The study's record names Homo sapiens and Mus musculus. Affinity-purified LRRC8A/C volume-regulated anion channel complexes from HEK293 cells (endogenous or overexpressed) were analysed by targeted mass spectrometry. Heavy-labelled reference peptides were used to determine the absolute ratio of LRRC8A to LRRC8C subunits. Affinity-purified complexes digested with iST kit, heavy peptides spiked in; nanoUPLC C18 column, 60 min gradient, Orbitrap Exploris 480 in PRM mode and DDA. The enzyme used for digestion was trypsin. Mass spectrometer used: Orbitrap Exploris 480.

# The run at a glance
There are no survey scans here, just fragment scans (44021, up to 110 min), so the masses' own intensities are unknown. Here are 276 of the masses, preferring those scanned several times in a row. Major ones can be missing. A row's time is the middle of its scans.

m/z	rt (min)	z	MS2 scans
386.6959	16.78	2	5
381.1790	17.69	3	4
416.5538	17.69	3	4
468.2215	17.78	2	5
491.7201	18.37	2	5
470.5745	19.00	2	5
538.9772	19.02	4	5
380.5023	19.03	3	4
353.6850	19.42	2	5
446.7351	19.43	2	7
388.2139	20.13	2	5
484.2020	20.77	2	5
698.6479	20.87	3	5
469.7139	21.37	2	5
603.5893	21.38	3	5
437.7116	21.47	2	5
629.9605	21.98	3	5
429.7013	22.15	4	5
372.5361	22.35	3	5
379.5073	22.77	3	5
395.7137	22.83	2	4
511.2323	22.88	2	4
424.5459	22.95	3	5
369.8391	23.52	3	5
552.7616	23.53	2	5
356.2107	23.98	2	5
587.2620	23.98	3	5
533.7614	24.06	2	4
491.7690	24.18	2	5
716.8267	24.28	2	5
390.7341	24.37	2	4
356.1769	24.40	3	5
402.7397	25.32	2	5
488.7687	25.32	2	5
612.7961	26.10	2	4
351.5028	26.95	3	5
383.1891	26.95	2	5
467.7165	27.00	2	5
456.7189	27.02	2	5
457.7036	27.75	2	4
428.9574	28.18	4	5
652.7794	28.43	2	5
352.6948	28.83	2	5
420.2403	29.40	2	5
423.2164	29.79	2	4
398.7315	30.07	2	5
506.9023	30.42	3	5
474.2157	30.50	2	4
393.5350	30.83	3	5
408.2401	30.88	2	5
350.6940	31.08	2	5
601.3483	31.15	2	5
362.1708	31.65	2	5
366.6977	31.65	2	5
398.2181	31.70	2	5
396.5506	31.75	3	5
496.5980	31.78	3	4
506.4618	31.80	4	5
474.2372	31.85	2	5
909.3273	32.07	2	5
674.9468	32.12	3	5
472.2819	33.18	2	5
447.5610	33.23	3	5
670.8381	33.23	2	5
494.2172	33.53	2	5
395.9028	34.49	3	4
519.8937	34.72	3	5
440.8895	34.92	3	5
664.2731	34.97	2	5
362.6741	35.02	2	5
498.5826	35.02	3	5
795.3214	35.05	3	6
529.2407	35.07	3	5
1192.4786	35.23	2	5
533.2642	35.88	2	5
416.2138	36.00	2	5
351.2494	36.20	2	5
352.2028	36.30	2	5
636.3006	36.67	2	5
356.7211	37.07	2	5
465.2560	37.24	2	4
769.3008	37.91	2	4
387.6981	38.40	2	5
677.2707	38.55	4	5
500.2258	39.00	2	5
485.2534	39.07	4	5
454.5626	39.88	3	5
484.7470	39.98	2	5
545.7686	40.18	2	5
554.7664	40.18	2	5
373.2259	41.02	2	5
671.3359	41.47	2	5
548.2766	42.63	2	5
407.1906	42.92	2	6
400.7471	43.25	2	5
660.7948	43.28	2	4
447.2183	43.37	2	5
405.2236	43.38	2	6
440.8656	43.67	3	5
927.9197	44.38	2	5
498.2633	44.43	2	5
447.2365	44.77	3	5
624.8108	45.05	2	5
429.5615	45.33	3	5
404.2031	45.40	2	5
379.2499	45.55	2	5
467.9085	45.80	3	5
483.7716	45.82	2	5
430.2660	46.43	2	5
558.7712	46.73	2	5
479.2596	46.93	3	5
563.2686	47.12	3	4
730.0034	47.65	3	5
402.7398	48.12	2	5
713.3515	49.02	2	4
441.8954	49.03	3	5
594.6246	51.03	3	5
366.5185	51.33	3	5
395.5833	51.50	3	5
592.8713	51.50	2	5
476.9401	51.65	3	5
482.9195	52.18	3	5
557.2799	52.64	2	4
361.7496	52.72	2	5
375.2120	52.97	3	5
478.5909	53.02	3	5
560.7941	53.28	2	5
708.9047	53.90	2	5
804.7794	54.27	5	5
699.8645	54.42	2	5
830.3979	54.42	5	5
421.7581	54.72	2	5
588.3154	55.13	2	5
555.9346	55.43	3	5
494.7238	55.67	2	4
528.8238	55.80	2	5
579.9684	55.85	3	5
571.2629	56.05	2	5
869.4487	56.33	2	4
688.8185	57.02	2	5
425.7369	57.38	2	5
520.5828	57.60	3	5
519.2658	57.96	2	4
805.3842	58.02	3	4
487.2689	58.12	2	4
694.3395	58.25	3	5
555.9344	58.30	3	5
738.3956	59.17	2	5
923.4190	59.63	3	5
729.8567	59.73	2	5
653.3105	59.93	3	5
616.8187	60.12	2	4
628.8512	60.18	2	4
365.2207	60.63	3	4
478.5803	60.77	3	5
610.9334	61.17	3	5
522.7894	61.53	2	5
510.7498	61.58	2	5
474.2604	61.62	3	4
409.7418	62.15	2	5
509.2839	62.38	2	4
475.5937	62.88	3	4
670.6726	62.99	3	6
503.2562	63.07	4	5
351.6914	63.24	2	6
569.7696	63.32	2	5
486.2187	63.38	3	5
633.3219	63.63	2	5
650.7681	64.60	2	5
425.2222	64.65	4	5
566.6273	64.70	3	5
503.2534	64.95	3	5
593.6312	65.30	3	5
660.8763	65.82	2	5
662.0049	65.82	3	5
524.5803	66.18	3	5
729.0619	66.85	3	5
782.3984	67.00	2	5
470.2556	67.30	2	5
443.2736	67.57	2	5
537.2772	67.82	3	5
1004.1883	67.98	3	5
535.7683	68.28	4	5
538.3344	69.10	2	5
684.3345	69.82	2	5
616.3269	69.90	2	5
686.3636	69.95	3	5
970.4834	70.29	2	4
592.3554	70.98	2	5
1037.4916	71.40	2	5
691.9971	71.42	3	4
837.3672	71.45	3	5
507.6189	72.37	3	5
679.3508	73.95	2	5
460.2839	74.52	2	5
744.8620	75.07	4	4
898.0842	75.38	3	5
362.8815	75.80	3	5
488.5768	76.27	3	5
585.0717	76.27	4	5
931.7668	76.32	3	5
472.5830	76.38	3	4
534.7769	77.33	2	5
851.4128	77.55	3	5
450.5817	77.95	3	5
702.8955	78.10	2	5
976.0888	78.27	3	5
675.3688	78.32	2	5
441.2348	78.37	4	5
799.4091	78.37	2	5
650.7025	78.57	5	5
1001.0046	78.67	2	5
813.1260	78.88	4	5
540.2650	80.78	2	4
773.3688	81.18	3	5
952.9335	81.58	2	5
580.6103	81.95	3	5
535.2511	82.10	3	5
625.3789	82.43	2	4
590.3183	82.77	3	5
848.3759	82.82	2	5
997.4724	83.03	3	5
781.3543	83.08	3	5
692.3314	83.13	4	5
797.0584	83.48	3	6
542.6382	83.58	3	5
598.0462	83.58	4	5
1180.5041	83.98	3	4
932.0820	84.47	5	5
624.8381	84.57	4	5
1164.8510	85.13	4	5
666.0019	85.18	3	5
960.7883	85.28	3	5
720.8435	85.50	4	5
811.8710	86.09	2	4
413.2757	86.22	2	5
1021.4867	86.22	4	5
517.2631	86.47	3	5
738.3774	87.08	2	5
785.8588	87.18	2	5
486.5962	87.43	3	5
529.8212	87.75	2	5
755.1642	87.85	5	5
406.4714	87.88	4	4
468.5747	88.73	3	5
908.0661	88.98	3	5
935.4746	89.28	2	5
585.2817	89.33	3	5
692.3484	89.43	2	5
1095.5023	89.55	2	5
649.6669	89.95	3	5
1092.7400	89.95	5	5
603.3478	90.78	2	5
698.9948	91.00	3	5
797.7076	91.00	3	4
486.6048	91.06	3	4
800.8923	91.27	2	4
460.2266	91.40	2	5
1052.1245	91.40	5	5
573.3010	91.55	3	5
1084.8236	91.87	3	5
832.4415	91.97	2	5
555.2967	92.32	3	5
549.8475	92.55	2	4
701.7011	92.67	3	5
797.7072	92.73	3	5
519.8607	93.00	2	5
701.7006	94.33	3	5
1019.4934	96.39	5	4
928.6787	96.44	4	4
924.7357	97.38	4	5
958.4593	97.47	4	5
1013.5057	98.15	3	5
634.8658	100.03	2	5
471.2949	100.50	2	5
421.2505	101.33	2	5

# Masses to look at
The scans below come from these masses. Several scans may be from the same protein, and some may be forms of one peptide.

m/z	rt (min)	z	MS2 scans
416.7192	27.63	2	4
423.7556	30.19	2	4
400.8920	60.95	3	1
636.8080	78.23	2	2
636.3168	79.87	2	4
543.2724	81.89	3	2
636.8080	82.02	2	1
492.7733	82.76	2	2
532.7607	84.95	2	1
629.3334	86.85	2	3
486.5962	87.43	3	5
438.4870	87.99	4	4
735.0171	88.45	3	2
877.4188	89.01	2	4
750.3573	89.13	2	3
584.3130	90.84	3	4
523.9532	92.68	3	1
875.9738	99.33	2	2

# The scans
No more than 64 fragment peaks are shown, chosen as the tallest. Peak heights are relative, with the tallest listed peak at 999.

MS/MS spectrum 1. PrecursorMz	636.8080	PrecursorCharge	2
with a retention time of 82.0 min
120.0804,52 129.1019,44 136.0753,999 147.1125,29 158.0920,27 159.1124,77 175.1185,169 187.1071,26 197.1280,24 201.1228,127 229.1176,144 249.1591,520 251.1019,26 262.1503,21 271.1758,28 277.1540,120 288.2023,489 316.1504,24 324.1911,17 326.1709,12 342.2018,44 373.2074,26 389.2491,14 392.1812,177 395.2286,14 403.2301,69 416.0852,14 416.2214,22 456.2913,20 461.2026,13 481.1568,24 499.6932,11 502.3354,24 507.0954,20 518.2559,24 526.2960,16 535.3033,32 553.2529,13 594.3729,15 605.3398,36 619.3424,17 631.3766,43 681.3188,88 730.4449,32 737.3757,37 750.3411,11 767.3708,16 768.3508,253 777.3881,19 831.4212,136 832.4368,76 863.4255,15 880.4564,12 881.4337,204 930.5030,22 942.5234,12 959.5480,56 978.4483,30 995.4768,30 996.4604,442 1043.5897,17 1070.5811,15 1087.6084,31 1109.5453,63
Proposed peptide: YLDLSYN[Deamidated]DIR
Reliability: almost certain
Fragment ions: 175.1185 (y_1+), 288.2023 (y_2+), 403.2301 (y_3+), 518.2559 (y_4+), 681.3188 (y_5+), 768.3508 (y_6+), 881.4337 (y_7+), 996.4604 (y_8+), 1109.5453 (y_9+), 277.1540 (b_2+), 392.1812 (b_3+), 158.0920 (y_1-NH3+), 271.1758 (y_2-NH3+), 750.3411 (y_6-H2O+), 863.4255 (y_7-H2O+), 978.4483 (y_8-H2O+), 249.1591 (a_2+), 201.1228 (internal-LS), 229.1176 (internal-LD), 251.1019 (internal-SY), 316.1504 (internal-DLS), 342.2018 (internal-LDL), 481.1568 (internal-SYN[Deamidated]D), 136.0753 (Y immonium)

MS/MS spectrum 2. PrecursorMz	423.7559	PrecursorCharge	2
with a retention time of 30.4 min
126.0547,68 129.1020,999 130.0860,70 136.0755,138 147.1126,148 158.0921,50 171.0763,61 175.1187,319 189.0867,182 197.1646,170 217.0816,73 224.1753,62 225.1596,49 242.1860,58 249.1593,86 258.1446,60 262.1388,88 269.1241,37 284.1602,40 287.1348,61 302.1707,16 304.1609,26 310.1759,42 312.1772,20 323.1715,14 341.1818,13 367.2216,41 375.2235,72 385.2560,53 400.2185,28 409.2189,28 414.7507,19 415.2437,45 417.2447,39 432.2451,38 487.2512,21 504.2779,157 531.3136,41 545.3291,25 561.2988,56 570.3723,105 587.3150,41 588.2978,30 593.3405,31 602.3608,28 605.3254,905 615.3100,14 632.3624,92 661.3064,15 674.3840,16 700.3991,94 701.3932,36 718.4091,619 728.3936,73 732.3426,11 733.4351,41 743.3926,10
Proposed peptide: KLTSLER
Reliability: almost certain
Fragment ions: 175.1187 (y_1+), 304.1609 (y_2+), 417.2447 (y_3+), 504.2779 (y_4+), 605.3254 (y_5+), 718.4091 (y_6+), 242.1860 (b_2+), 158.0921 (y_1-NH3+), 287.1348 (y_2-NH3+), 400.2185 (y_3-NH3+), 487.2512 (y_4-NH3+), 587.3150 (y_5-H2O+), 588.2978 (y_5-NH3+), 700.3991 (y_6-H2O+), 224.1753 (b_2-H2O+), 225.1596 (b_2-NH3+), 414.7507 (parent-H2O++), 415.2437 (parent-NH3++), 171.0763 (internal-TS-H2O), 189.0867 (internal-TS), 284.1602 (internal-LTS-H2O), 302.1707 (internal-LTS)

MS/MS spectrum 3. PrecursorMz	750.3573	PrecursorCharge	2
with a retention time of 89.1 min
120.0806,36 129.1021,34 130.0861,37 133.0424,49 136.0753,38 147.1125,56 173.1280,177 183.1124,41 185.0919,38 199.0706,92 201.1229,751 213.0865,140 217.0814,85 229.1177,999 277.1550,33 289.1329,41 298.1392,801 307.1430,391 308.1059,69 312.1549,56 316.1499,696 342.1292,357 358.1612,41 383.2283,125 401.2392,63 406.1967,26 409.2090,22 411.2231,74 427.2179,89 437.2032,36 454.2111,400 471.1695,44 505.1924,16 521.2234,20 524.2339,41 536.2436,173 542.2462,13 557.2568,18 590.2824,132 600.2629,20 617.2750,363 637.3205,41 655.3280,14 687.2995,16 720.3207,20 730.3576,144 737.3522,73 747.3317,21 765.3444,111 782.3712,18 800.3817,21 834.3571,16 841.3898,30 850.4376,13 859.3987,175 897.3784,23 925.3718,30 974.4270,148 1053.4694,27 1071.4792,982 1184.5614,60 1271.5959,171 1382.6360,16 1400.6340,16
Proposed peptide: VESLPDELYFC[Carbamidomethyl]K
Reliability: almost certain
Fragment ions: 147.1125 (y_1+), 307.1430 (y_2+), 454.2111 (y_3+), 617.2750 (y_4+), 730.3576 (y_5+), 859.3987 (y_6+), 974.4270 (y_7+), 1071.4792 (y_8+), 536.2436 (y_8++), 1184.5614 (y_9+), 1271.5959 (y_10+), 1400.6340 (y_11+), 229.1177 (b_2+), 316.1499 (b_3+), 129.1021 (y_1-H2O+), 130.0861 (y_1-NH3+), 289.1329 (y_2-H2O+), 841.3898 (y_6-H2O+), 1053.4694 (y_8-H2O+), 1382.6360 (y_11-H2O+), 298.1392 (b_3-H2O+), 411.2231 (b_4-H2O+), 201.1229 (a_2+), 185.0919 (internal-PD-CO), 199.0706 (internal-ES-H2O), 213.0865 (internal-PD), 217.0814 (internal-ES), 277.1550 (internal-LY), 308.1059 (internal-FC[Carbamidomethyl]), 342.1292 (internal-PDE), 358.1612 (internal-DEL), 406.1967 (internal-ELY), 427.2179 (internal-ESLP), 471.1695 (internal-YFC[Carbamidomethyl]), 521.2234 (internal-DELY), 765.3444 (internal-PDELYF), 120.0806 (F immonium), 133.0424 (C(cam) immonium), 136.0753 (Y immonium)

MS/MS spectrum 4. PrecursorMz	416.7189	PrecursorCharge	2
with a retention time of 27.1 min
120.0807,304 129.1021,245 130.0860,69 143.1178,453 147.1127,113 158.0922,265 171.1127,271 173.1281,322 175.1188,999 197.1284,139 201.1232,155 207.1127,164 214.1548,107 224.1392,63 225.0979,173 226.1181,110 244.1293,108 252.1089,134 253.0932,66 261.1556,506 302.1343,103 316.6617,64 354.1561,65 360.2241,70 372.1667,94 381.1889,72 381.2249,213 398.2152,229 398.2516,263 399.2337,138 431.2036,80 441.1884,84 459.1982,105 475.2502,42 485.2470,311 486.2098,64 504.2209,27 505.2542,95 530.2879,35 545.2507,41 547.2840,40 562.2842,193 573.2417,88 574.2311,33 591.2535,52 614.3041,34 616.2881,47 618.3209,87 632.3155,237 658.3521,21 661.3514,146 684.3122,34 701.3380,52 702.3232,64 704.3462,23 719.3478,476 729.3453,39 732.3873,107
Proposed peptide: LSFSHNK
Reliability: almost certain
Fragment ions: 147.1127 (y_1+), 261.1556 (y_2+), 398.2152 (y_3+), 485.2470 (y_4+), 632.3155 (y_5+), 316.6617 (y_5++), 719.3478 (y_6+), 201.1232 (b_2+), 129.1021 (y_1-H2O+), 130.0860 (y_1-NH3+), 244.1293 (y_2-NH3+), 381.1889 (y_3-NH3+), 614.3041 (y_5-H2O+), 701.3380 (y_6-H2O+), 702.3232 (y_6-NH3+), 173.1281 (a_2+), 354.1561 (internal-FSH-H2O), 372.1667 (internal-FSH), 459.1982 (internal-SFSH), 486.2098 (internal-FSHN), 120.0807 (F immonium)

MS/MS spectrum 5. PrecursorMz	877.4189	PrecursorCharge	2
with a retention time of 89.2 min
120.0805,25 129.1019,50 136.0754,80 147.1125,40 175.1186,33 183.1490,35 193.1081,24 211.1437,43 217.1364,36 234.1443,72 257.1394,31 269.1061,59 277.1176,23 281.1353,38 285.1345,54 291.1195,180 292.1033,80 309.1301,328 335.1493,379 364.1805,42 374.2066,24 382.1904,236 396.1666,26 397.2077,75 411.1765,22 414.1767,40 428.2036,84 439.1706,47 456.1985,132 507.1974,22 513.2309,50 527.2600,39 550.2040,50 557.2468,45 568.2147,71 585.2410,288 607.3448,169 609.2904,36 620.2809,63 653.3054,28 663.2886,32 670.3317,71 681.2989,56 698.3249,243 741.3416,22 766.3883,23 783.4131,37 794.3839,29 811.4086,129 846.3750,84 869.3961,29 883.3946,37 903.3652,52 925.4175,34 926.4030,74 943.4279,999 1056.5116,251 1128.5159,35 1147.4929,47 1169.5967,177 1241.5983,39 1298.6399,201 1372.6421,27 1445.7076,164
Proposed peptide: GNHFEILPPELGDC[Carbamidomethyl]R
Reliability: almost certain
Fragment ions: 175.1186 (y_1+), 335.1493 (y_2+), 507.1974 (y_4+), 620.2809 (y_5+), 846.3750 (y_7+), 943.4279 (y_8+), 1056.5116 (y_9+), 1169.5967 (y_10+), 1298.6399 (y_11+), 1445.7076 (y_12+), 309.1301 (b_3+), 456.1985 (b_4+), 585.2410 (b_5+), 698.3249 (b_6+), 811.4086 (b_7+), 925.4175 (y_8-H2O+), 926.4030 (y_8-NH3+), 291.1195 (b_3-H2O+), 292.1033 (b_3-NH3+), 439.1706 (b_4-NH3+), 568.2147 (b_5-NH3+), 681.2989 (b_6-NH3+), 794.3839 (b_7-NH3+), 281.1353 (a_3+), 428.2036 (a_4+), 557.2468 (a_5+), 670.3317 (a_6+), 783.4131 (a_7+), 183.1490 (internal-LP-CO), 211.1437 (internal-LP), 257.1394 (internal-HF-CO), 277.1176 (internal-FE), 285.1345 (internal-HF), 396.1666 (internal-HFE-H2O), 397.2077 (internal-PELG), 414.1767 (internal-HFE), 527.2600 (internal-HFEI), 609.2904 (internal-PPELGD), 120.0805 (F immonium)

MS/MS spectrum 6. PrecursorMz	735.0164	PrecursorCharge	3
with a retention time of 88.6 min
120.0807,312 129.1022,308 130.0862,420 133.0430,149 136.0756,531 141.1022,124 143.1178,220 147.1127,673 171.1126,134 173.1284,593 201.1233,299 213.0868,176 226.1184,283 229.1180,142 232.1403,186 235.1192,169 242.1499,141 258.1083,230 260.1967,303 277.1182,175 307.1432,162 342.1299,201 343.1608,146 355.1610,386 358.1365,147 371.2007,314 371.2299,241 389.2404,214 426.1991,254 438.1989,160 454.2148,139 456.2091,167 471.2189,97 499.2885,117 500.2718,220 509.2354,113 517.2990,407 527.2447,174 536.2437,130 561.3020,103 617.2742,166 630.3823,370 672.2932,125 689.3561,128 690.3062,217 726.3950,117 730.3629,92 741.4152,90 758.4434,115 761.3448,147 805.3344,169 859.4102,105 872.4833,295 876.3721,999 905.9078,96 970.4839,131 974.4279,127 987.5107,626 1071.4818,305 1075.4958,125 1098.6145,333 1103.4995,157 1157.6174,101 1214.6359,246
Relative to scan 3, this peptide measures about 703.33 Da heavier. Shared peaks include that scan's y_1+, y_2+, y_3+, y_4+, y_5+, y_7+, y_8+ and y_8++.
Proposed peptide: SITC[Carbamidomethyl]NKVESLPDELYFC[Carbamidomethyl]K
Reliability: almost certain
Fragment ions: 147.1127 (y_1+), 307.1432 (y_2+), 454.2148 (y_3+), 617.2742 (y_4+), 730.3629 (y_5+), 974.4279 (y_7+), 1071.4818 (y_8+), 536.2437 (y_8++), 201.1233 (b_2+), 129.1022 (y_1-H2O+), 130.0862 (y_1-NH3+), 173.1284 (a_2+), 342.1299 (internal-PDE), 120.0807 (F immonium), 133.0430 (C(cam) immonium), 136.0756 (Y immonium)

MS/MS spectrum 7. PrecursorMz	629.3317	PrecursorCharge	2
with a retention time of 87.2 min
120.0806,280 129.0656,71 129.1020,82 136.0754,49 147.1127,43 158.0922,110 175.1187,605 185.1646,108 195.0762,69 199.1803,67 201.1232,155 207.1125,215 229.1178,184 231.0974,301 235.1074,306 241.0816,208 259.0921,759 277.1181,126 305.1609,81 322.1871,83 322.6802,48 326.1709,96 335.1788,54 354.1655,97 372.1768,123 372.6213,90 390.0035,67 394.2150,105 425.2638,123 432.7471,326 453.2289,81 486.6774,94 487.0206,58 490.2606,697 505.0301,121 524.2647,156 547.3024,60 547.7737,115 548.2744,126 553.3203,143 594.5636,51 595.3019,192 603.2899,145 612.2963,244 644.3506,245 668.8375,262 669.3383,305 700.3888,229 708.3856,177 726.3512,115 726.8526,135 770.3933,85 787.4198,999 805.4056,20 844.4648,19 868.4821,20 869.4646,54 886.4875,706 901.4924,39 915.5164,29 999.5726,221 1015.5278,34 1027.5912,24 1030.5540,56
Proposed peptide: EEIVSFQHLR
Reliability: almost certain
Fragment ions: 175.1187 (y_1+), 425.2638 (y_3+), 553.3203 (y_4+), 700.3888 (y_5+), 787.4198 (y_6+), 394.2150 (y_6++), 886.4875 (y_7+), 999.5726 (y_8+), 259.0921 (b_2+), 372.1768 (b_3+), 158.0922 (y_1-NH3+), 770.3933 (y_6-NH3+), 868.4821 (y_7-H2O+), 869.4646 (y_7-NH3+), 241.0816 (b_2-H2O+), 354.1655 (b_3-H2O+), 231.0974 (a_2+), 207.1125 (internal-SF-CO), 235.1074 (internal-SF), 120.0806 (F immonium)

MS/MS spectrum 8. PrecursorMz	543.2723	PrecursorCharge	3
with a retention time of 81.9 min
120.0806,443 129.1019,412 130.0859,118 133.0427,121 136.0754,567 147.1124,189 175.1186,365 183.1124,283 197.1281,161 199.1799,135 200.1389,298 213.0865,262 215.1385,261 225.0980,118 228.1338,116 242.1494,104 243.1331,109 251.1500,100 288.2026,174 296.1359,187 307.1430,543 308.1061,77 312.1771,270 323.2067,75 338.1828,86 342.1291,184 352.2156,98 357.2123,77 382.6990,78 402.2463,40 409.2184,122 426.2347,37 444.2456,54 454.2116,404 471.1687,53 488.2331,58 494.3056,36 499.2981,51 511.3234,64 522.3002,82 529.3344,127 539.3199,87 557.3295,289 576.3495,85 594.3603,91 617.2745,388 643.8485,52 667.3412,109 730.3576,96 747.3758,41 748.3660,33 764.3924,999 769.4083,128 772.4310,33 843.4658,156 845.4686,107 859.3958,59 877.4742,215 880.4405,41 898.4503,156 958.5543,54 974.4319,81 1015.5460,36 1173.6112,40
Against scan 3, the neutral mass is about 128.10 Da heavier. Shared peaks include scan 3's y_1+, y_2+, y_3+, y_4+, y_5+, y_6+ and y_7+. Shifted by that mass: that scan's b_2+ to 357.2123 (b_3+ here), b_3+ to 444.2456 (b_4+ here).
Proposed peptide: KVESLPDELYFC[Carbamidomethyl]K
Reliability: almost certain
Fragment ions: 147.1124 (y_1+), 307.1430 (y_2+), 454.2116 (y_3+), 617.2745 (y_4+), 730.3576 (y_5+), 859.3958 (y_6+), 974.4319 (y_7+), 357.2123 (b_3+), 444.2456 (b_4+), 557.3295 (b_5+), 769.4083 (b_7+), 898.4503 (b_8+), 129.1019 (y_1-H2O+), 130.0859 (y_1-NH3+), 426.2347 (b_4-H2O+), 539.3199 (b_5-H2O+), 880.4405 (b_8-H2O+), 529.3344 (a_5+), 342.1291 (internal-PDE), 471.1687 (internal-YFC[Carbamidomethyl]), 120.0806 (F immonium), 133.0427 (C(cam) immonium), 136.0754 (Y immonium)

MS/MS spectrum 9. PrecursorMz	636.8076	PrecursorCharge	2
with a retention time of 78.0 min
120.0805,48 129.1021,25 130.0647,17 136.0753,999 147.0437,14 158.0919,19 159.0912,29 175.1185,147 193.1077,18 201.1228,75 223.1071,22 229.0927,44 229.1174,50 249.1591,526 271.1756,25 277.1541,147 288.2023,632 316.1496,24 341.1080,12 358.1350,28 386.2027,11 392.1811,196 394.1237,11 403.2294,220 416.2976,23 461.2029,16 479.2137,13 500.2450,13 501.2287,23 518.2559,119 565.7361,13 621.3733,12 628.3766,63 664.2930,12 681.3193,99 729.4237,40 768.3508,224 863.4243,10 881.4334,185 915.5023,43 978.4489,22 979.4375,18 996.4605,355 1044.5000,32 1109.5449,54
Same precursor as scan 1, but 4 min earlier. The peaks in common include scan 1's y_2+, y_3+, y_4+, y_5+, y_6+, y_7+, y_8+ and y_9+.
Proposed peptide: YLDLSYN[Deamidated]DIR
Reliability: almost certain
Fragment ions: 175.1185 (y_1+), 288.2023 (y_2+), 403.2294 (y_3+), 518.2559 (y_4+), 681.3193 (y_5+), 768.3508 (y_6+), 881.4334 (y_7+), 996.4605 (y_8+), 1109.5449 (y_9+), 277.1541 (b_2+), 392.1811 (b_3+), 158.0919 (y_1-NH3+), 271.1756 (y_2-NH3+), 386.2027 (y_3-NH3+), 500.2450 (y_4-H2O+), 501.2287 (y_4-NH3+), 664.2930 (y_5-NH3+), 863.4243 (y_7-H2O+), 978.4489 (y_8-H2O+), 979.4375 (y_8-NH3+), 249.1591 (a_2+), 201.1228 (internal-LS), 229.1174 (internal-LD), 316.1496 (internal-DLS), 394.1237 (internal-YN[Deamidated]D), 479.2137 (internal-DLSY), 136.0753 (Y immonium)

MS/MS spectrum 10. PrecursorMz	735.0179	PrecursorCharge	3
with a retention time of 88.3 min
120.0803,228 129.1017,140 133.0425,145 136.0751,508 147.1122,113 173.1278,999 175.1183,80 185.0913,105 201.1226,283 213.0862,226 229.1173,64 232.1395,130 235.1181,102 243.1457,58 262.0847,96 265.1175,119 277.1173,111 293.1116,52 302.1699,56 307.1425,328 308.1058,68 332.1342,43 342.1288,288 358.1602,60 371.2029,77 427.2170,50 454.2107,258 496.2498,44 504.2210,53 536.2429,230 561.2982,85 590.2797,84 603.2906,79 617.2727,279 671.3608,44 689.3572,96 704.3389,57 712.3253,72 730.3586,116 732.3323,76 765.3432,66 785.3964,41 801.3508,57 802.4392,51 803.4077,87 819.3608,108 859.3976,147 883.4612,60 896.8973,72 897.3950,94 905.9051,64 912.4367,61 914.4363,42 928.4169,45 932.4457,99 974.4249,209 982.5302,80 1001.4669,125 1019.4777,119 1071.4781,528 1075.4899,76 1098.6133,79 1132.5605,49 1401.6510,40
The same precursor as scan 6 and at about the same time. The peaks in common include that scan's y_1+, y_2+, y_3+, y_4+, y_5+, y_7+, y_8+ and y_8++.
Proposed peptide: SITC[Carbamidomethyl]NKVESLPDELYFC[Carbamidomethyl]K
Reliability: almost certain
Fragment ions: 147.1122 (y_1+), 307.1425 (y_2+), 454.2107 (y_3+), 617.2727 (y_4+), 730.3586 (y_5+), 859.3976 (y_6+), 974.4249 (y_7+), 1071.4781 (y_8+), 536.2429 (y_8++), 201.1226 (b_2+), 302.1699 (b_3+), 704.3389 (b_6+), 803.4077 (b_7+), 932.4457 (b_8+), 1019.4777 (b_9+), 1132.5605 (b_10+), 129.1017 (y_1-H2O+), 785.3964 (b_7-H2O+), 914.4363 (b_8-H2O+), 1001.4669 (b_9-H2O+), 173.1278 (a_2+), 185.0913 (internal-PD-CO), 213.0862 (internal-PD), 229.1173 (internal-VE), 243.1457 (internal-NK), 262.0847 (internal-TC[Carbamidomethyl]), 308.1058 (internal-FC[Carbamidomethyl]), 342.1288 (internal-PDE), 358.1602 (internal-DEL), 427.2170 (internal-ESLP), 504.2210 (internal-TC[Carbamidomethyl]NK), 765.3432 (internal-PDELYF), 120.0803 (F immonium), 133.0425 (C(cam) immonium), 136.0751 (Y immonium)

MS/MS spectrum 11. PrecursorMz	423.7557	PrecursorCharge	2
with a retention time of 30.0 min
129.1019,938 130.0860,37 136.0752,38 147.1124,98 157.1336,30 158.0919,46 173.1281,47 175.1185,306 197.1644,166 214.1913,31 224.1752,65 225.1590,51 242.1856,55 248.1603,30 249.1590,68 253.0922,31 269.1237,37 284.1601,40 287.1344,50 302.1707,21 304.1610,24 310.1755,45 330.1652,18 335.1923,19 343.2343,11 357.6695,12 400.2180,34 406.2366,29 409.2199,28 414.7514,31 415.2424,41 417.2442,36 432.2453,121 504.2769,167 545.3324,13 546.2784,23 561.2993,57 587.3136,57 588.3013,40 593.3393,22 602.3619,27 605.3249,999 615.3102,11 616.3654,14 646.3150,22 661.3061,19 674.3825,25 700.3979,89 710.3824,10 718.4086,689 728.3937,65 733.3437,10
The same precursor as scan 2 and at about the same time. Shared peaks include scan 2's b_2+, y_1+, y_2+, y_3+, y_4+, y_5+ and y_6+.
Proposed peptide: KLTSLER
Reliability: almost certain
Fragment ions: 175.1185 (y_1+), 304.1610 (y_2+), 417.2442 (y_3+), 504.2769 (y_4+), 605.3249 (y_5+), 718.4086 (y_6+), 242.1856 (b_2+), 343.2343 (b_3+), 158.0919 (y_1-NH3+), 287.1344 (y_2-NH3+), 400.2180 (y_3-NH3+), 587.3136 (y_5-H2O+), 588.3013 (y_5-NH3+), 700.3979 (y_6-H2O+), 224.1752 (b_2-H2O+), 225.1590 (b_2-NH3+), 214.1913 (a_2+), 414.7514 (parent-H2O++), 415.2424 (parent-NH3++), 284.1601 (internal-LTS-H2O), 302.1707 (internal-LTS), 330.1652 (internal-SLE)

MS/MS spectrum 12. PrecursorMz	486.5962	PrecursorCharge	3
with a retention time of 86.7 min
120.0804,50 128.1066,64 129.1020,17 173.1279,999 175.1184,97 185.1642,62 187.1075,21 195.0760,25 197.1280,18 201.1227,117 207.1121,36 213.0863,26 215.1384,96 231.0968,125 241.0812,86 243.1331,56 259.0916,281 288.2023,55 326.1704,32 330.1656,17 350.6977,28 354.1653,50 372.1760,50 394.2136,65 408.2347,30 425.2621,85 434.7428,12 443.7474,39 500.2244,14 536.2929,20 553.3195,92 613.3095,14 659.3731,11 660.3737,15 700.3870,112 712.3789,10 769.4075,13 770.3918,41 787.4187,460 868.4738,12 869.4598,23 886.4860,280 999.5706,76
Relative to scan 7, the neutral mass is about 200.12 Da heavier. Shared peaks include that scan's y_1+, y_3+, y_4+, y_5+, y_6+, y_6++, y_7+ and y_8+.
Proposed peptide: SIEEIVSFQHLR
Reliability: almost certain
Fragment ions: 175.1184 (y_1+), 288.2023 (y_2+), 425.2621 (y_3+), 553.3195 (y_4+), 700.3870 (y_5+), 350.6977 (y_5++), 787.4187 (y_6+), 394.2136 (y_6++), 886.4860 (y_7+), 443.7474 (y_7++), 999.5706 (y_8+), 201.1227 (b_2+), 330.1656 (b_3+), 408.2347 (y_3-NH3+), 536.2929 (y_4-NH3+), 769.4075 (y_6-H2O+), 770.3918 (y_6-NH3+), 868.4738 (y_7-H2O+), 869.4598 (y_7-NH3+), 434.7428 (y_7-H2O++), 173.1279 (a_2+), 187.1075 (internal-VS), 215.1384 (internal-IE-CO), 231.0968 (internal-EE-CO), 241.0812 (internal-EE-H2O), 243.1331 (internal-IE), 259.0916 (internal-EE), 354.1653 (internal-IEE-H2O), 372.1760 (internal-IEE), 500.2244 (internal-SFQH), 120.0804 (F immonium)

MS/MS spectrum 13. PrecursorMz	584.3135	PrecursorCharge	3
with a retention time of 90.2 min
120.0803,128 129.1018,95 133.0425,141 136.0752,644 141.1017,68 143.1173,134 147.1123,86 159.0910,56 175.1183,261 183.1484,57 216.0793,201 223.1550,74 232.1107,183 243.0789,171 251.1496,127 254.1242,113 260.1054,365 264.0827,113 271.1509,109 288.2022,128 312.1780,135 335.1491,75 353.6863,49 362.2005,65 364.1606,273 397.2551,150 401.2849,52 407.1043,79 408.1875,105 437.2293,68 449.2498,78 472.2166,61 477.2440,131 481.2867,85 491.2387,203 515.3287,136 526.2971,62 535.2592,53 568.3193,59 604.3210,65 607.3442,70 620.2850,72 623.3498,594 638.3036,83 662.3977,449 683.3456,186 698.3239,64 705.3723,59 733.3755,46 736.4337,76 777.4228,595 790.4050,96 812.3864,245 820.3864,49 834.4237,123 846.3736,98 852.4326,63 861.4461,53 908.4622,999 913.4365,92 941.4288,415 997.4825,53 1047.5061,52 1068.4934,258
Proposed peptide: LWHNSITYIPEHIK
Reliability: almost certain
Fragment ions: 147.1123 (y_1+), 397.2551 (y_3+), 526.2971 (y_4+), 623.3498 (y_5+), 312.1780 (y_5++), 736.4337 (y_6+), 437.2293 (b_3+), 638.3036 (b_5+), 852.4326 (b_7+), 129.1018 (y_1-H2O+), 733.3755 (b_6-H2O+), 834.4237 (b_7-H2O+), 997.4825 (b_8-H2O+), 604.3210 (b_10-H2O++), 364.1606 (internal-PEH), 477.2440 (internal-IPEH), 136.0752 (Y immonium), 159.0910 (W immonium)
Probably mixed in: YRDLIEAADTIGQMR [z=3] - 175.1183 (y_1+), 491.2387 (y_4+), 705.3723 (y_6+), 790.4050 (b_6+), 861.4461 (b_7+), 1047.5061 (b_9+)

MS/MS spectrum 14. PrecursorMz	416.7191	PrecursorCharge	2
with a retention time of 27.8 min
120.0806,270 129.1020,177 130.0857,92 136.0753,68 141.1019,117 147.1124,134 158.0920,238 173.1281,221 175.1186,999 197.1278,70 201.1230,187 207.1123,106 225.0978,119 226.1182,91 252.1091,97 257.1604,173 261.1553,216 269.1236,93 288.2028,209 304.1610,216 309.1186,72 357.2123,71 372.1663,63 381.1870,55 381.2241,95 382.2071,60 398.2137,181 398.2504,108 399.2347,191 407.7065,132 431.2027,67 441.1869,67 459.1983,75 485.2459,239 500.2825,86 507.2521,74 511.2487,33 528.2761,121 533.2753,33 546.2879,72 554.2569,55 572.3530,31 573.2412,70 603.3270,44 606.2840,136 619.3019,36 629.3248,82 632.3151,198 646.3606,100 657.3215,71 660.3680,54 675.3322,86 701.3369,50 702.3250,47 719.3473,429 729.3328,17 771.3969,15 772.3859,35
Same precursor as scan 4. Recurring here: scan 4's b_2+, y_1+, y_2+, y_3+, y_4+, y_5+ and y_6+.
Proposed peptide: LSFSHNK
Reliability: almost certain
Fragment ions: 147.1124 (y_1+), 261.1553 (y_2+), 398.2137 (y_3+), 485.2459 (y_4+), 632.3151 (y_5+), 719.3473 (y_6+), 201.1230 (b_2+), 129.1020 (y_1-H2O+), 130.0857 (y_1-NH3+), 381.1870 (y_3-NH3+), 701.3369 (y_6-H2O+), 702.3250 (y_6-NH3+), 173.1281 (a_2+), 372.1663 (internal-FSH), 459.1983 (internal-SFSH), 120.0806 (F immonium)

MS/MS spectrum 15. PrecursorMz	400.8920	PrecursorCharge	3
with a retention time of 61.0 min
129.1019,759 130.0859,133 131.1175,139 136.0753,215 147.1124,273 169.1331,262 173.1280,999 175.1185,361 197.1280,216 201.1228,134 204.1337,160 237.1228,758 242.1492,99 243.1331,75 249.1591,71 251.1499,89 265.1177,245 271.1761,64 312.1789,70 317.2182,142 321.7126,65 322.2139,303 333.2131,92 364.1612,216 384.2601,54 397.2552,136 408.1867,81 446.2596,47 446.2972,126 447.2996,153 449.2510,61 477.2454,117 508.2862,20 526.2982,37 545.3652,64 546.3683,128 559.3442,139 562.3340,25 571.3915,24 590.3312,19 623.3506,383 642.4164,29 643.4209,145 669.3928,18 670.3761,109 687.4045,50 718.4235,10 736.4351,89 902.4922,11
Relative to scan 13, this peptide measures about 550.26 Da lighter. The peaks in common include scan 13's y_1+, y_3+, y_4+, y_5+, y_5++ and y_6+.
Proposed peptide: SITYIPEHIK
Reliability: almost certain
Fragment ions: 147.1124 (y_1+), 397.2552 (y_3+), 526.2982 (y_4+), 623.3506 (y_5+), 312.1789 (y_5++), 736.4351 (y_6+), 201.1228 (b_2+), 129.1019 (y_1-H2O+), 130.0859 (y_1-NH3+), 508.2862 (y_4-H2O+), 718.4235 (y_6-H2O+), 173.1280 (a_2+), 364.1612 (internal-PEH), 477.2454 (internal-IPEH), 136.0753 (Y immonium)

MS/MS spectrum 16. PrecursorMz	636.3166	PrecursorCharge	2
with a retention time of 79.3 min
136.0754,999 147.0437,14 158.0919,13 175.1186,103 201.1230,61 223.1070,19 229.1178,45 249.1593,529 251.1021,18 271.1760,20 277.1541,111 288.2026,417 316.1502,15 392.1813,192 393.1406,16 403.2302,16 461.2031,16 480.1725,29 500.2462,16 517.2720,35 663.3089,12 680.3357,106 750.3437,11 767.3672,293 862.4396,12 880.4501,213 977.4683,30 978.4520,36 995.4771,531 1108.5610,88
Against scan 9, this peptide measures about 0.98 Da lighter. The peaks in common include scan 9's b_2+, b_3+, y_1+, y_2+ and y_3+. Moved by the same mass: scan 9's y_4+ to 517.2720, y_5+ to 680.3357, y_6+ to 767.3672, y_7+ to 880.4501, y_8+ to 995.4771.
Proposed peptide: YLDLSYNDIR
Reliability: almost certain
Fragment ions: 175.1186 (y_1+), 288.2026 (y_2+), 403.2302 (y_3+), 517.2720 (y_4+), 680.3357 (y_5+), 767.3672 (y_6+), 880.4501 (y_7+), 995.4771 (y_8+), 1108.5610 (y_9+), 277.1541 (b_2+), 392.1813 (b_3+), 158.0919 (y_1-NH3+), 271.1760 (y_2-NH3+), 500.2462 (y_4-NH3+), 663.3089 (y_5-NH3+), 750.3437 (y_6-NH3+), 862.4396 (y_7-H2O+), 977.4683 (y_8-H2O+), 978.4520 (y_8-NH3+), 249.1593 (a_2+), 201.1230 (internal-LS), 223.1070 (internal-SY-CO), 229.1178 (internal-LD), 251.1021 (internal-SY), 316.1502 (internal-DLS), 393.1406 (internal-YND), 480.1725 (internal-SYND), 136.0754 (Y immonium)

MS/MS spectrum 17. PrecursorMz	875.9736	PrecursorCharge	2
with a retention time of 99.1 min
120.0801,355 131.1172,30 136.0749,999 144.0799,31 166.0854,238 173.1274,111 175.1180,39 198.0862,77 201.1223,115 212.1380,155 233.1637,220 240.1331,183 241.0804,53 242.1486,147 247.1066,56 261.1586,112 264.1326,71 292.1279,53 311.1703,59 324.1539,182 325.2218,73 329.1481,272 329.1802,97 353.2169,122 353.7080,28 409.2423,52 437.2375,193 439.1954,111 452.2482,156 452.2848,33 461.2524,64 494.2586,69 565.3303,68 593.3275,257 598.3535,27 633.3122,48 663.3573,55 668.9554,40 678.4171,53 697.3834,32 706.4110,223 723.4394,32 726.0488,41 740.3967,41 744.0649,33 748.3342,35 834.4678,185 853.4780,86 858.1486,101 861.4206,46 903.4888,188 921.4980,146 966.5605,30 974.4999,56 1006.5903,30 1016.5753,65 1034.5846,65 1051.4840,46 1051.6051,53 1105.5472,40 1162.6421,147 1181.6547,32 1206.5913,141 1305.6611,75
Proposed peptide: FIPPEIGVLQSLQYF
Reliability: highly likely
Fragment ions: 166.0854 (y_1+), 329.1481 (y_2+), 261.1586 (b_2+), 697.3834 (b_6+), 853.4780 (b_8+), 966.5605 (b_9+), 1181.6547 (b_11+), 439.1954 (y_3-H2O+), 233.1637 (a_2+), 311.1703 (internal-LQS-H2O), 324.1539 (internal-PPE), 329.1802 (internal-LQS), 437.2375 (internal-IPPE), 494.2586 (internal-PPEIG), 593.3275 (internal-PPEIGV), 120.0801 (F immonium), 136.0749 (Y immonium)

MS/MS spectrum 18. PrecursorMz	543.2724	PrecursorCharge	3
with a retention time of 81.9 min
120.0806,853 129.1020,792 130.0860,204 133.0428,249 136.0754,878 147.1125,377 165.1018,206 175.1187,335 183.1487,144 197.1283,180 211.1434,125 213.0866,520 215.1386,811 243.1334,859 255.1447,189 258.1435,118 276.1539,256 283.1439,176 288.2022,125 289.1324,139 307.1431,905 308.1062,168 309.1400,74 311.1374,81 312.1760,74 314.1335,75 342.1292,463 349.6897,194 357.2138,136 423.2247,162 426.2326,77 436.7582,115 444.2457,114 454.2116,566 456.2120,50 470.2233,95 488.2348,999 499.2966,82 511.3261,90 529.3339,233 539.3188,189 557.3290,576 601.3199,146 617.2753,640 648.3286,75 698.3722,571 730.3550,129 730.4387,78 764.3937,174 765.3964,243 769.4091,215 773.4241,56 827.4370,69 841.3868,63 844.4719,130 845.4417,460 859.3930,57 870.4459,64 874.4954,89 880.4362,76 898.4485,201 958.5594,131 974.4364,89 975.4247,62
The same precursor as scan 8 and at about the same time. Recurring here: that scan's b_8+, y_1+, y_2+, y_3+, y_4+, y_5+, y_6+ and y_7+.
Proposed peptide: KVESLPDELYFC[Carbamidomethyl]K
Reliability: almost certain
Fragment ions: 147.1125 (y_1+), 307.1431 (y_2+), 454.2116 (y_3+), 617.2753 (y_4+), 309.1400 (y_4++), 730.3550 (y_5+), 859.3930 (y_6+), 974.4364 (y_7+), 357.2138 (b_3+), 444.2457 (b_4+), 557.3290 (b_5+), 769.4091 (b_7+), 898.4485 (b_8+), 129.1020 (y_1-H2O+), 130.0860 (y_1-NH3+), 289.1324 (y_2-H2O+), 841.3868 (y_6-H2O+), 211.1434 (b_2-NH3+), 426.2326 (b_4-H2O+), 539.3188 (b_5-H2O+), 880.4362 (b_8-H2O+), 529.3339 (a_5+), 342.1292 (internal-PDE), 120.0806 (F immonium), 133.0428 (C(cam) immonium), 136.0754 (Y immonium)

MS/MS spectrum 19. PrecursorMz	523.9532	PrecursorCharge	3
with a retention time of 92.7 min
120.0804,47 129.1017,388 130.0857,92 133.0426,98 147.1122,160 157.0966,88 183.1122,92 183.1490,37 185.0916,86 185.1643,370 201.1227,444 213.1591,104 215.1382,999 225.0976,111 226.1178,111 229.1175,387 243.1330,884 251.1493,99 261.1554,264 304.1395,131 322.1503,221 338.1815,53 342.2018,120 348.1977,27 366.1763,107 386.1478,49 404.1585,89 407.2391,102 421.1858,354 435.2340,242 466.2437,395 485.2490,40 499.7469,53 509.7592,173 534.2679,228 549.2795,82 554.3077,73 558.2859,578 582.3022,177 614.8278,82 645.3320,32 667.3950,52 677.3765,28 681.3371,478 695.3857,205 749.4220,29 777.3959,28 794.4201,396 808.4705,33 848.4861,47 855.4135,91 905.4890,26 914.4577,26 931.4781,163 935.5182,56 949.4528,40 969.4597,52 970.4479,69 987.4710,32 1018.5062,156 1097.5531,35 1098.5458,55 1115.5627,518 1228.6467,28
Proposed peptide: IEVLPSHLFLC[Carbamidomethyl]NK
Reliability: almost certain
Fragment ions: 147.1122 (y_1+), 261.1554 (y_2+), 421.1858 (y_3+), 534.2679 (y_4+), 681.3371 (y_5+), 794.4201 (y_6+), 931.4781 (y_7+), 466.2437 (y_7++), 1018.5062 (y_8+), 509.7592 (y_8++), 1115.5627 (y_9+), 558.2859 (y_9++), 1228.6467 (y_10+), 614.8278 (y_10++), 243.1330 (b_2+), 342.2018 (b_3+), 129.1017 (y_1-H2O+), 130.0857 (y_1-NH3+), 404.1585 (y_3-NH3+), 777.3959 (y_6-NH3+), 914.4577 (y_7-NH3+), 1097.5531 (y_9-H2O+), 1098.5458 (y_9-NH3+), 549.2795 (y_9-H2O++), 215.1382 (a_2+), 157.0966 (internal-PS-CO), 185.0916 (internal-PS), 185.1643 (internal-VL-CO), 201.1227 (internal-EV-CO), 213.1591 (internal-VL), 225.0976 (internal-SH), 229.1175 (internal-EV), 251.1493 (internal-HL), 304.1395 (internal-PSH-H2O), 322.1503 (internal-PSH), 338.1815 (internal-SHL), 435.2340 (internal-LPSH), 485.2490 (internal-SHLF), 582.3022 (internal-PSHLF), 695.3857 (internal-PSHLFL), 120.0804 (F immonium), 133.0426 (C(cam) immonium)

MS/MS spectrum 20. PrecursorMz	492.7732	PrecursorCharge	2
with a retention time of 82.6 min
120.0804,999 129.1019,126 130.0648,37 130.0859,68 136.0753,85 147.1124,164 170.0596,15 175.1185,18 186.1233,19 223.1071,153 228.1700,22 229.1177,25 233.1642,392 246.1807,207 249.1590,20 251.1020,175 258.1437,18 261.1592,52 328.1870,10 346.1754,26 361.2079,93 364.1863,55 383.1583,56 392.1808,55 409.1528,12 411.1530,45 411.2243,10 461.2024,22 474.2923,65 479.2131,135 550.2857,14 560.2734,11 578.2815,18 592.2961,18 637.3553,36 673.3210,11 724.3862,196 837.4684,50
Proposed peptide: FLSYLDVK
Reliability: almost certain
Fragment ions: 147.1124 (y_1+), 246.1807 (y_2+), 361.2079 (y_3+), 474.2923 (y_4+), 637.3553 (y_5+), 724.3862 (y_6+), 837.4684 (y_7+), 261.1592 (b_2+), 129.1019 (y_1-H2O+), 130.0859 (y_1-NH3+), 228.1700 (y_2-H2O+), 233.1642 (a_2+), 223.1071 (internal-SY-CO), 229.1177 (internal-LD), 251.1020 (internal-SY), 328.1870 (internal-LDV), 346.1754 (internal-LSY-H2O), 364.1863 (internal-LSY), 392.1808 (internal-YLD), 479.2131 (internal-SYLD), 120.0804 (F immonium), 136.0753 (Y immonium)

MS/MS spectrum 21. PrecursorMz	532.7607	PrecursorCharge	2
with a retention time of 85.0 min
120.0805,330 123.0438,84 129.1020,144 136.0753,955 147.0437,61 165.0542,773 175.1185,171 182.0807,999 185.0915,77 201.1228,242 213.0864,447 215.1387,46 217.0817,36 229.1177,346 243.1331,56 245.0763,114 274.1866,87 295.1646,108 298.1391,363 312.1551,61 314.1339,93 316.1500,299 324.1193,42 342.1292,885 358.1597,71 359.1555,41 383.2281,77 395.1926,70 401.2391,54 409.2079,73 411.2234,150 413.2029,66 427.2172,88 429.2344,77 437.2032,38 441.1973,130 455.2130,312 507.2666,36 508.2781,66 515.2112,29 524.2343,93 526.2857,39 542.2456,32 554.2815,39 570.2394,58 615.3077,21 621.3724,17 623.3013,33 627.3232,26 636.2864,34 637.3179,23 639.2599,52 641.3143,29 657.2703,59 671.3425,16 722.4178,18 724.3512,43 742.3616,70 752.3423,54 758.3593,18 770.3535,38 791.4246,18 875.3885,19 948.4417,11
Against scan 3, this peptide measures about 435.19 Da lighter. Recurring here: that scan's b_2+ and b_3+. Shifted by that mass: that scan's y_4+ to 182.0807 (y_1+ here), y_5+ to 295.1646 (y_2+ here), y_8+ to 636.2864 (y_5+ here).
Proposed peptide: VESLPDELY
Reliability: almost certain
Fragment ions: 182.0807 (y_1+), 295.1646 (y_2+), 636.2864 (y_5+), 229.1177 (b_2+), 316.1500 (b_3+), 429.2344 (b_4+), 526.2857 (b_5+), 641.3143 (b_6+), 770.3535 (b_7+), 298.1391 (b_3-H2O+), 411.2234 (b_4-H2O+), 508.2781 (b_5-H2O+), 623.3013 (b_6-H2O+), 752.3423 (b_7-H2O+), 201.1228 (a_2+), 401.2391 (a_4+), 742.3616 (a_7+), 185.0915 (internal-PD-CO), 213.0864 (internal-PD), 215.1387 (internal-EL-CO), 217.0817 (internal-ES), 243.1331 (internal-EL), 245.0763 (internal-DE), 324.1193 (internal-PDE-H2O), 342.1292 (internal-PDE), 358.1597 (internal-DEL), 413.2029 (internal-SLPD), 427.2172 (internal-ESLP), 455.2130 (internal-LPDE), 136.0753 (Y immonium)

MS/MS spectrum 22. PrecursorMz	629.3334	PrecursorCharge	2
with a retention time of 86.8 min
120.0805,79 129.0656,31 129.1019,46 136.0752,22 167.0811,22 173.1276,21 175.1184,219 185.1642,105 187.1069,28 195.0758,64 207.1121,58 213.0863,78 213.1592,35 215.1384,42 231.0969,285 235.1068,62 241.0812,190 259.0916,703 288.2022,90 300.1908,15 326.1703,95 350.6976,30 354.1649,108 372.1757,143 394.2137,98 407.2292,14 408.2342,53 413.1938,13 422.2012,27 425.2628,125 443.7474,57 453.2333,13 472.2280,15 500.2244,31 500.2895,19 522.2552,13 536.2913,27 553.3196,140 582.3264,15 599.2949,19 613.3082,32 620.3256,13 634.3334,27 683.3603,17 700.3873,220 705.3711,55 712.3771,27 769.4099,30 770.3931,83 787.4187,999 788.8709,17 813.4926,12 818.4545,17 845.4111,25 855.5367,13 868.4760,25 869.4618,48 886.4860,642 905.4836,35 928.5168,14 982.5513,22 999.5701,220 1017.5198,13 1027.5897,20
Same precursor as scan 7 and at about the same time. Shared peaks include that scan's y_1+, y_3+, y_4+, y_5+, y_6+, y_6++, y_7+ and y_8+.
Proposed peptide: EEIVSFQHLR
Reliability: almost certain
Fragment ions: 175.1184 (y_1+), 288.2022 (y_2+), 425.2628 (y_3+), 553.3196 (y_4+), 700.3873 (y_5+), 350.6976 (y_5++), 787.4187 (y_6+), 394.2137 (y_6++), 886.4860 (y_7+), 443.7474 (y_7++), 999.5701 (y_8+), 500.2895 (y_8++), 259.0916 (b_2+), 372.1757 (b_3+), 408.2342 (y_3-NH3+), 536.2913 (y_4-NH3+), 683.3603 (y_5-NH3+), 769.4099 (y_6-H2O+), 770.3931 (y_6-NH3+), 868.4760 (y_7-H2O+), 869.4618 (y_7-NH3+), 982.5513 (y_8-NH3+), 241.0812 (b_2-H2O+), 354.1649 (b_3-H2O+), 453.2333 (b_4-H2O+), 231.0969 (a_2+), 620.3256 (parent-H2O++), 185.1642 (internal-IV-CO), 187.1069 (internal-VS), 207.1121 (internal-SF-CO), 213.1592 (internal-IV), 235.1068 (internal-SF), 300.1908 (internal-IVS), 413.1938 (internal-FQH), 500.2244 (internal-SFQH), 120.0805 (F immonium)

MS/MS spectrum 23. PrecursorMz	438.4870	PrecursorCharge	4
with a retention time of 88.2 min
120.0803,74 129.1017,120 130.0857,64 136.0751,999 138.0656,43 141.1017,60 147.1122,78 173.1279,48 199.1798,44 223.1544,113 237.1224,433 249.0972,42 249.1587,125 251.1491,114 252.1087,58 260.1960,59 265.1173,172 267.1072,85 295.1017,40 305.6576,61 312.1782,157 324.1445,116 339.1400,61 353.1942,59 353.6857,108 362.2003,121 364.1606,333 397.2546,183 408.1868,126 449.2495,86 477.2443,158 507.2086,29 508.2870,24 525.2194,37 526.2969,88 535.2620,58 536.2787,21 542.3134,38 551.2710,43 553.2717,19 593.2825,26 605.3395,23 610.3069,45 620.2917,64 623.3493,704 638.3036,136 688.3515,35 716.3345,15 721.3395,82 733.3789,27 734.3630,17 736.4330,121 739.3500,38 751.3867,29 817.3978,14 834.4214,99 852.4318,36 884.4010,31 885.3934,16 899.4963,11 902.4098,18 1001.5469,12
Same neutral mass as scan 13, at another charge, but 2 min earlier. Recurring here: that scan's b_5+, b_7+, y_1+, y_3+, y_4+, y_5+, y_5++ and y_6+.
Proposed peptide: LWHNSITYIPEHIK
Reliability: almost certain
Fragment ions: 147.1122 (y_1+), 260.1960 (y_2+), 397.2546 (y_3+), 526.2969 (y_4+), 623.3493 (y_5+), 312.1782 (y_5++), 736.4330 (y_6+), 899.4963 (y_7+), 551.2710 (b_4+), 638.3036 (b_5+), 751.3867 (b_6+), 852.4318 (b_7+), 129.1017 (y_1-H2O+), 130.0857 (y_1-NH3+), 508.2870 (y_4-H2O+), 605.3395 (y_5-H2O+), 620.2917 (b_5-H2O+), 733.3789 (b_6-H2O+), 734.3630 (b_6-NH3+), 834.4214 (b_7-H2O+), 610.3069 (a_5+), 223.1544 (internal-HI-CO), 237.1224 (internal-TY-CO), 249.0972 (internal-EH-H2O), 251.1491 (internal-HI), 252.1087 (internal-HN), 265.1173 (internal-TY), 267.1072 (internal-EH), 324.1445 (internal-WH), 339.1400 (internal-HNS), 364.1606 (internal-PEH), 477.2443 (internal-IPEH), 525.2194 (internal-WHNS), 136.0751 (Y immonium)

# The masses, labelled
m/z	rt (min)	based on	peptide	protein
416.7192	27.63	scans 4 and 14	LSFSHNK	LRRC8C
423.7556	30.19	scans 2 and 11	KLTSLER	LRRC8C
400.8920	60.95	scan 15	SITYIPEHIK	LRRC8C
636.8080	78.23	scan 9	YLDLSYN[Deamidated]DIR	LRRC8C
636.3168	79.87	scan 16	YLDLSYNDIR	LRRC8C
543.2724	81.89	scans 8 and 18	KVESLPDELYFC[Carbamidomethyl]K	LRRC8C
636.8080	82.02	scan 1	YLDLSYN[Deamidated]DIR	LRRC8C
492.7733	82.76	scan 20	FLSYLDVK	LRRC8C
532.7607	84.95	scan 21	VESLPDELY	LRRC8C
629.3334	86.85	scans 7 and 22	EEIVSFQHLR	LRRC8C
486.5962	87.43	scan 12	SIEEIVSFQHLR	LRRC8C
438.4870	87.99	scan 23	LWHNSITYIPEHIK	LRRC8C
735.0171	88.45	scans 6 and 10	SITC[Carbamidomethyl]NKVESLPDELYFC[Carbamidomethyl]K	LRRC8C
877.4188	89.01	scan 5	GNHFEILPPELGDC[Carbamidomethyl]R	LRRC8C
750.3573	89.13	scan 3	VESLPDELYFC[Carbamidomethyl]K	LRRC8C
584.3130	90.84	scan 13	LWHNSITYIPEHIK	LRRC8C
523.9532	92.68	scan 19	IEVLPSHLFLC[Carbamidomethyl]NK	LRRC8C
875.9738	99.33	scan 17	FIPPEIGVLQSLQYF	LRRC8C

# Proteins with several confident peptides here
- Scans 1, 2, 3, 4, 5, 6, 7, 8, 9, 10, 11, 12, 13, 14, 15, 16, 17, 18, 19, 20, 21, 22 and 23: 15 peptides of Volume-regulated anion channel subunit LRRC8C (LRRC8C, Q8TDW0). These scans cover residues 626-637, 644-684, 687-729 and 753-775 of its 803 residues.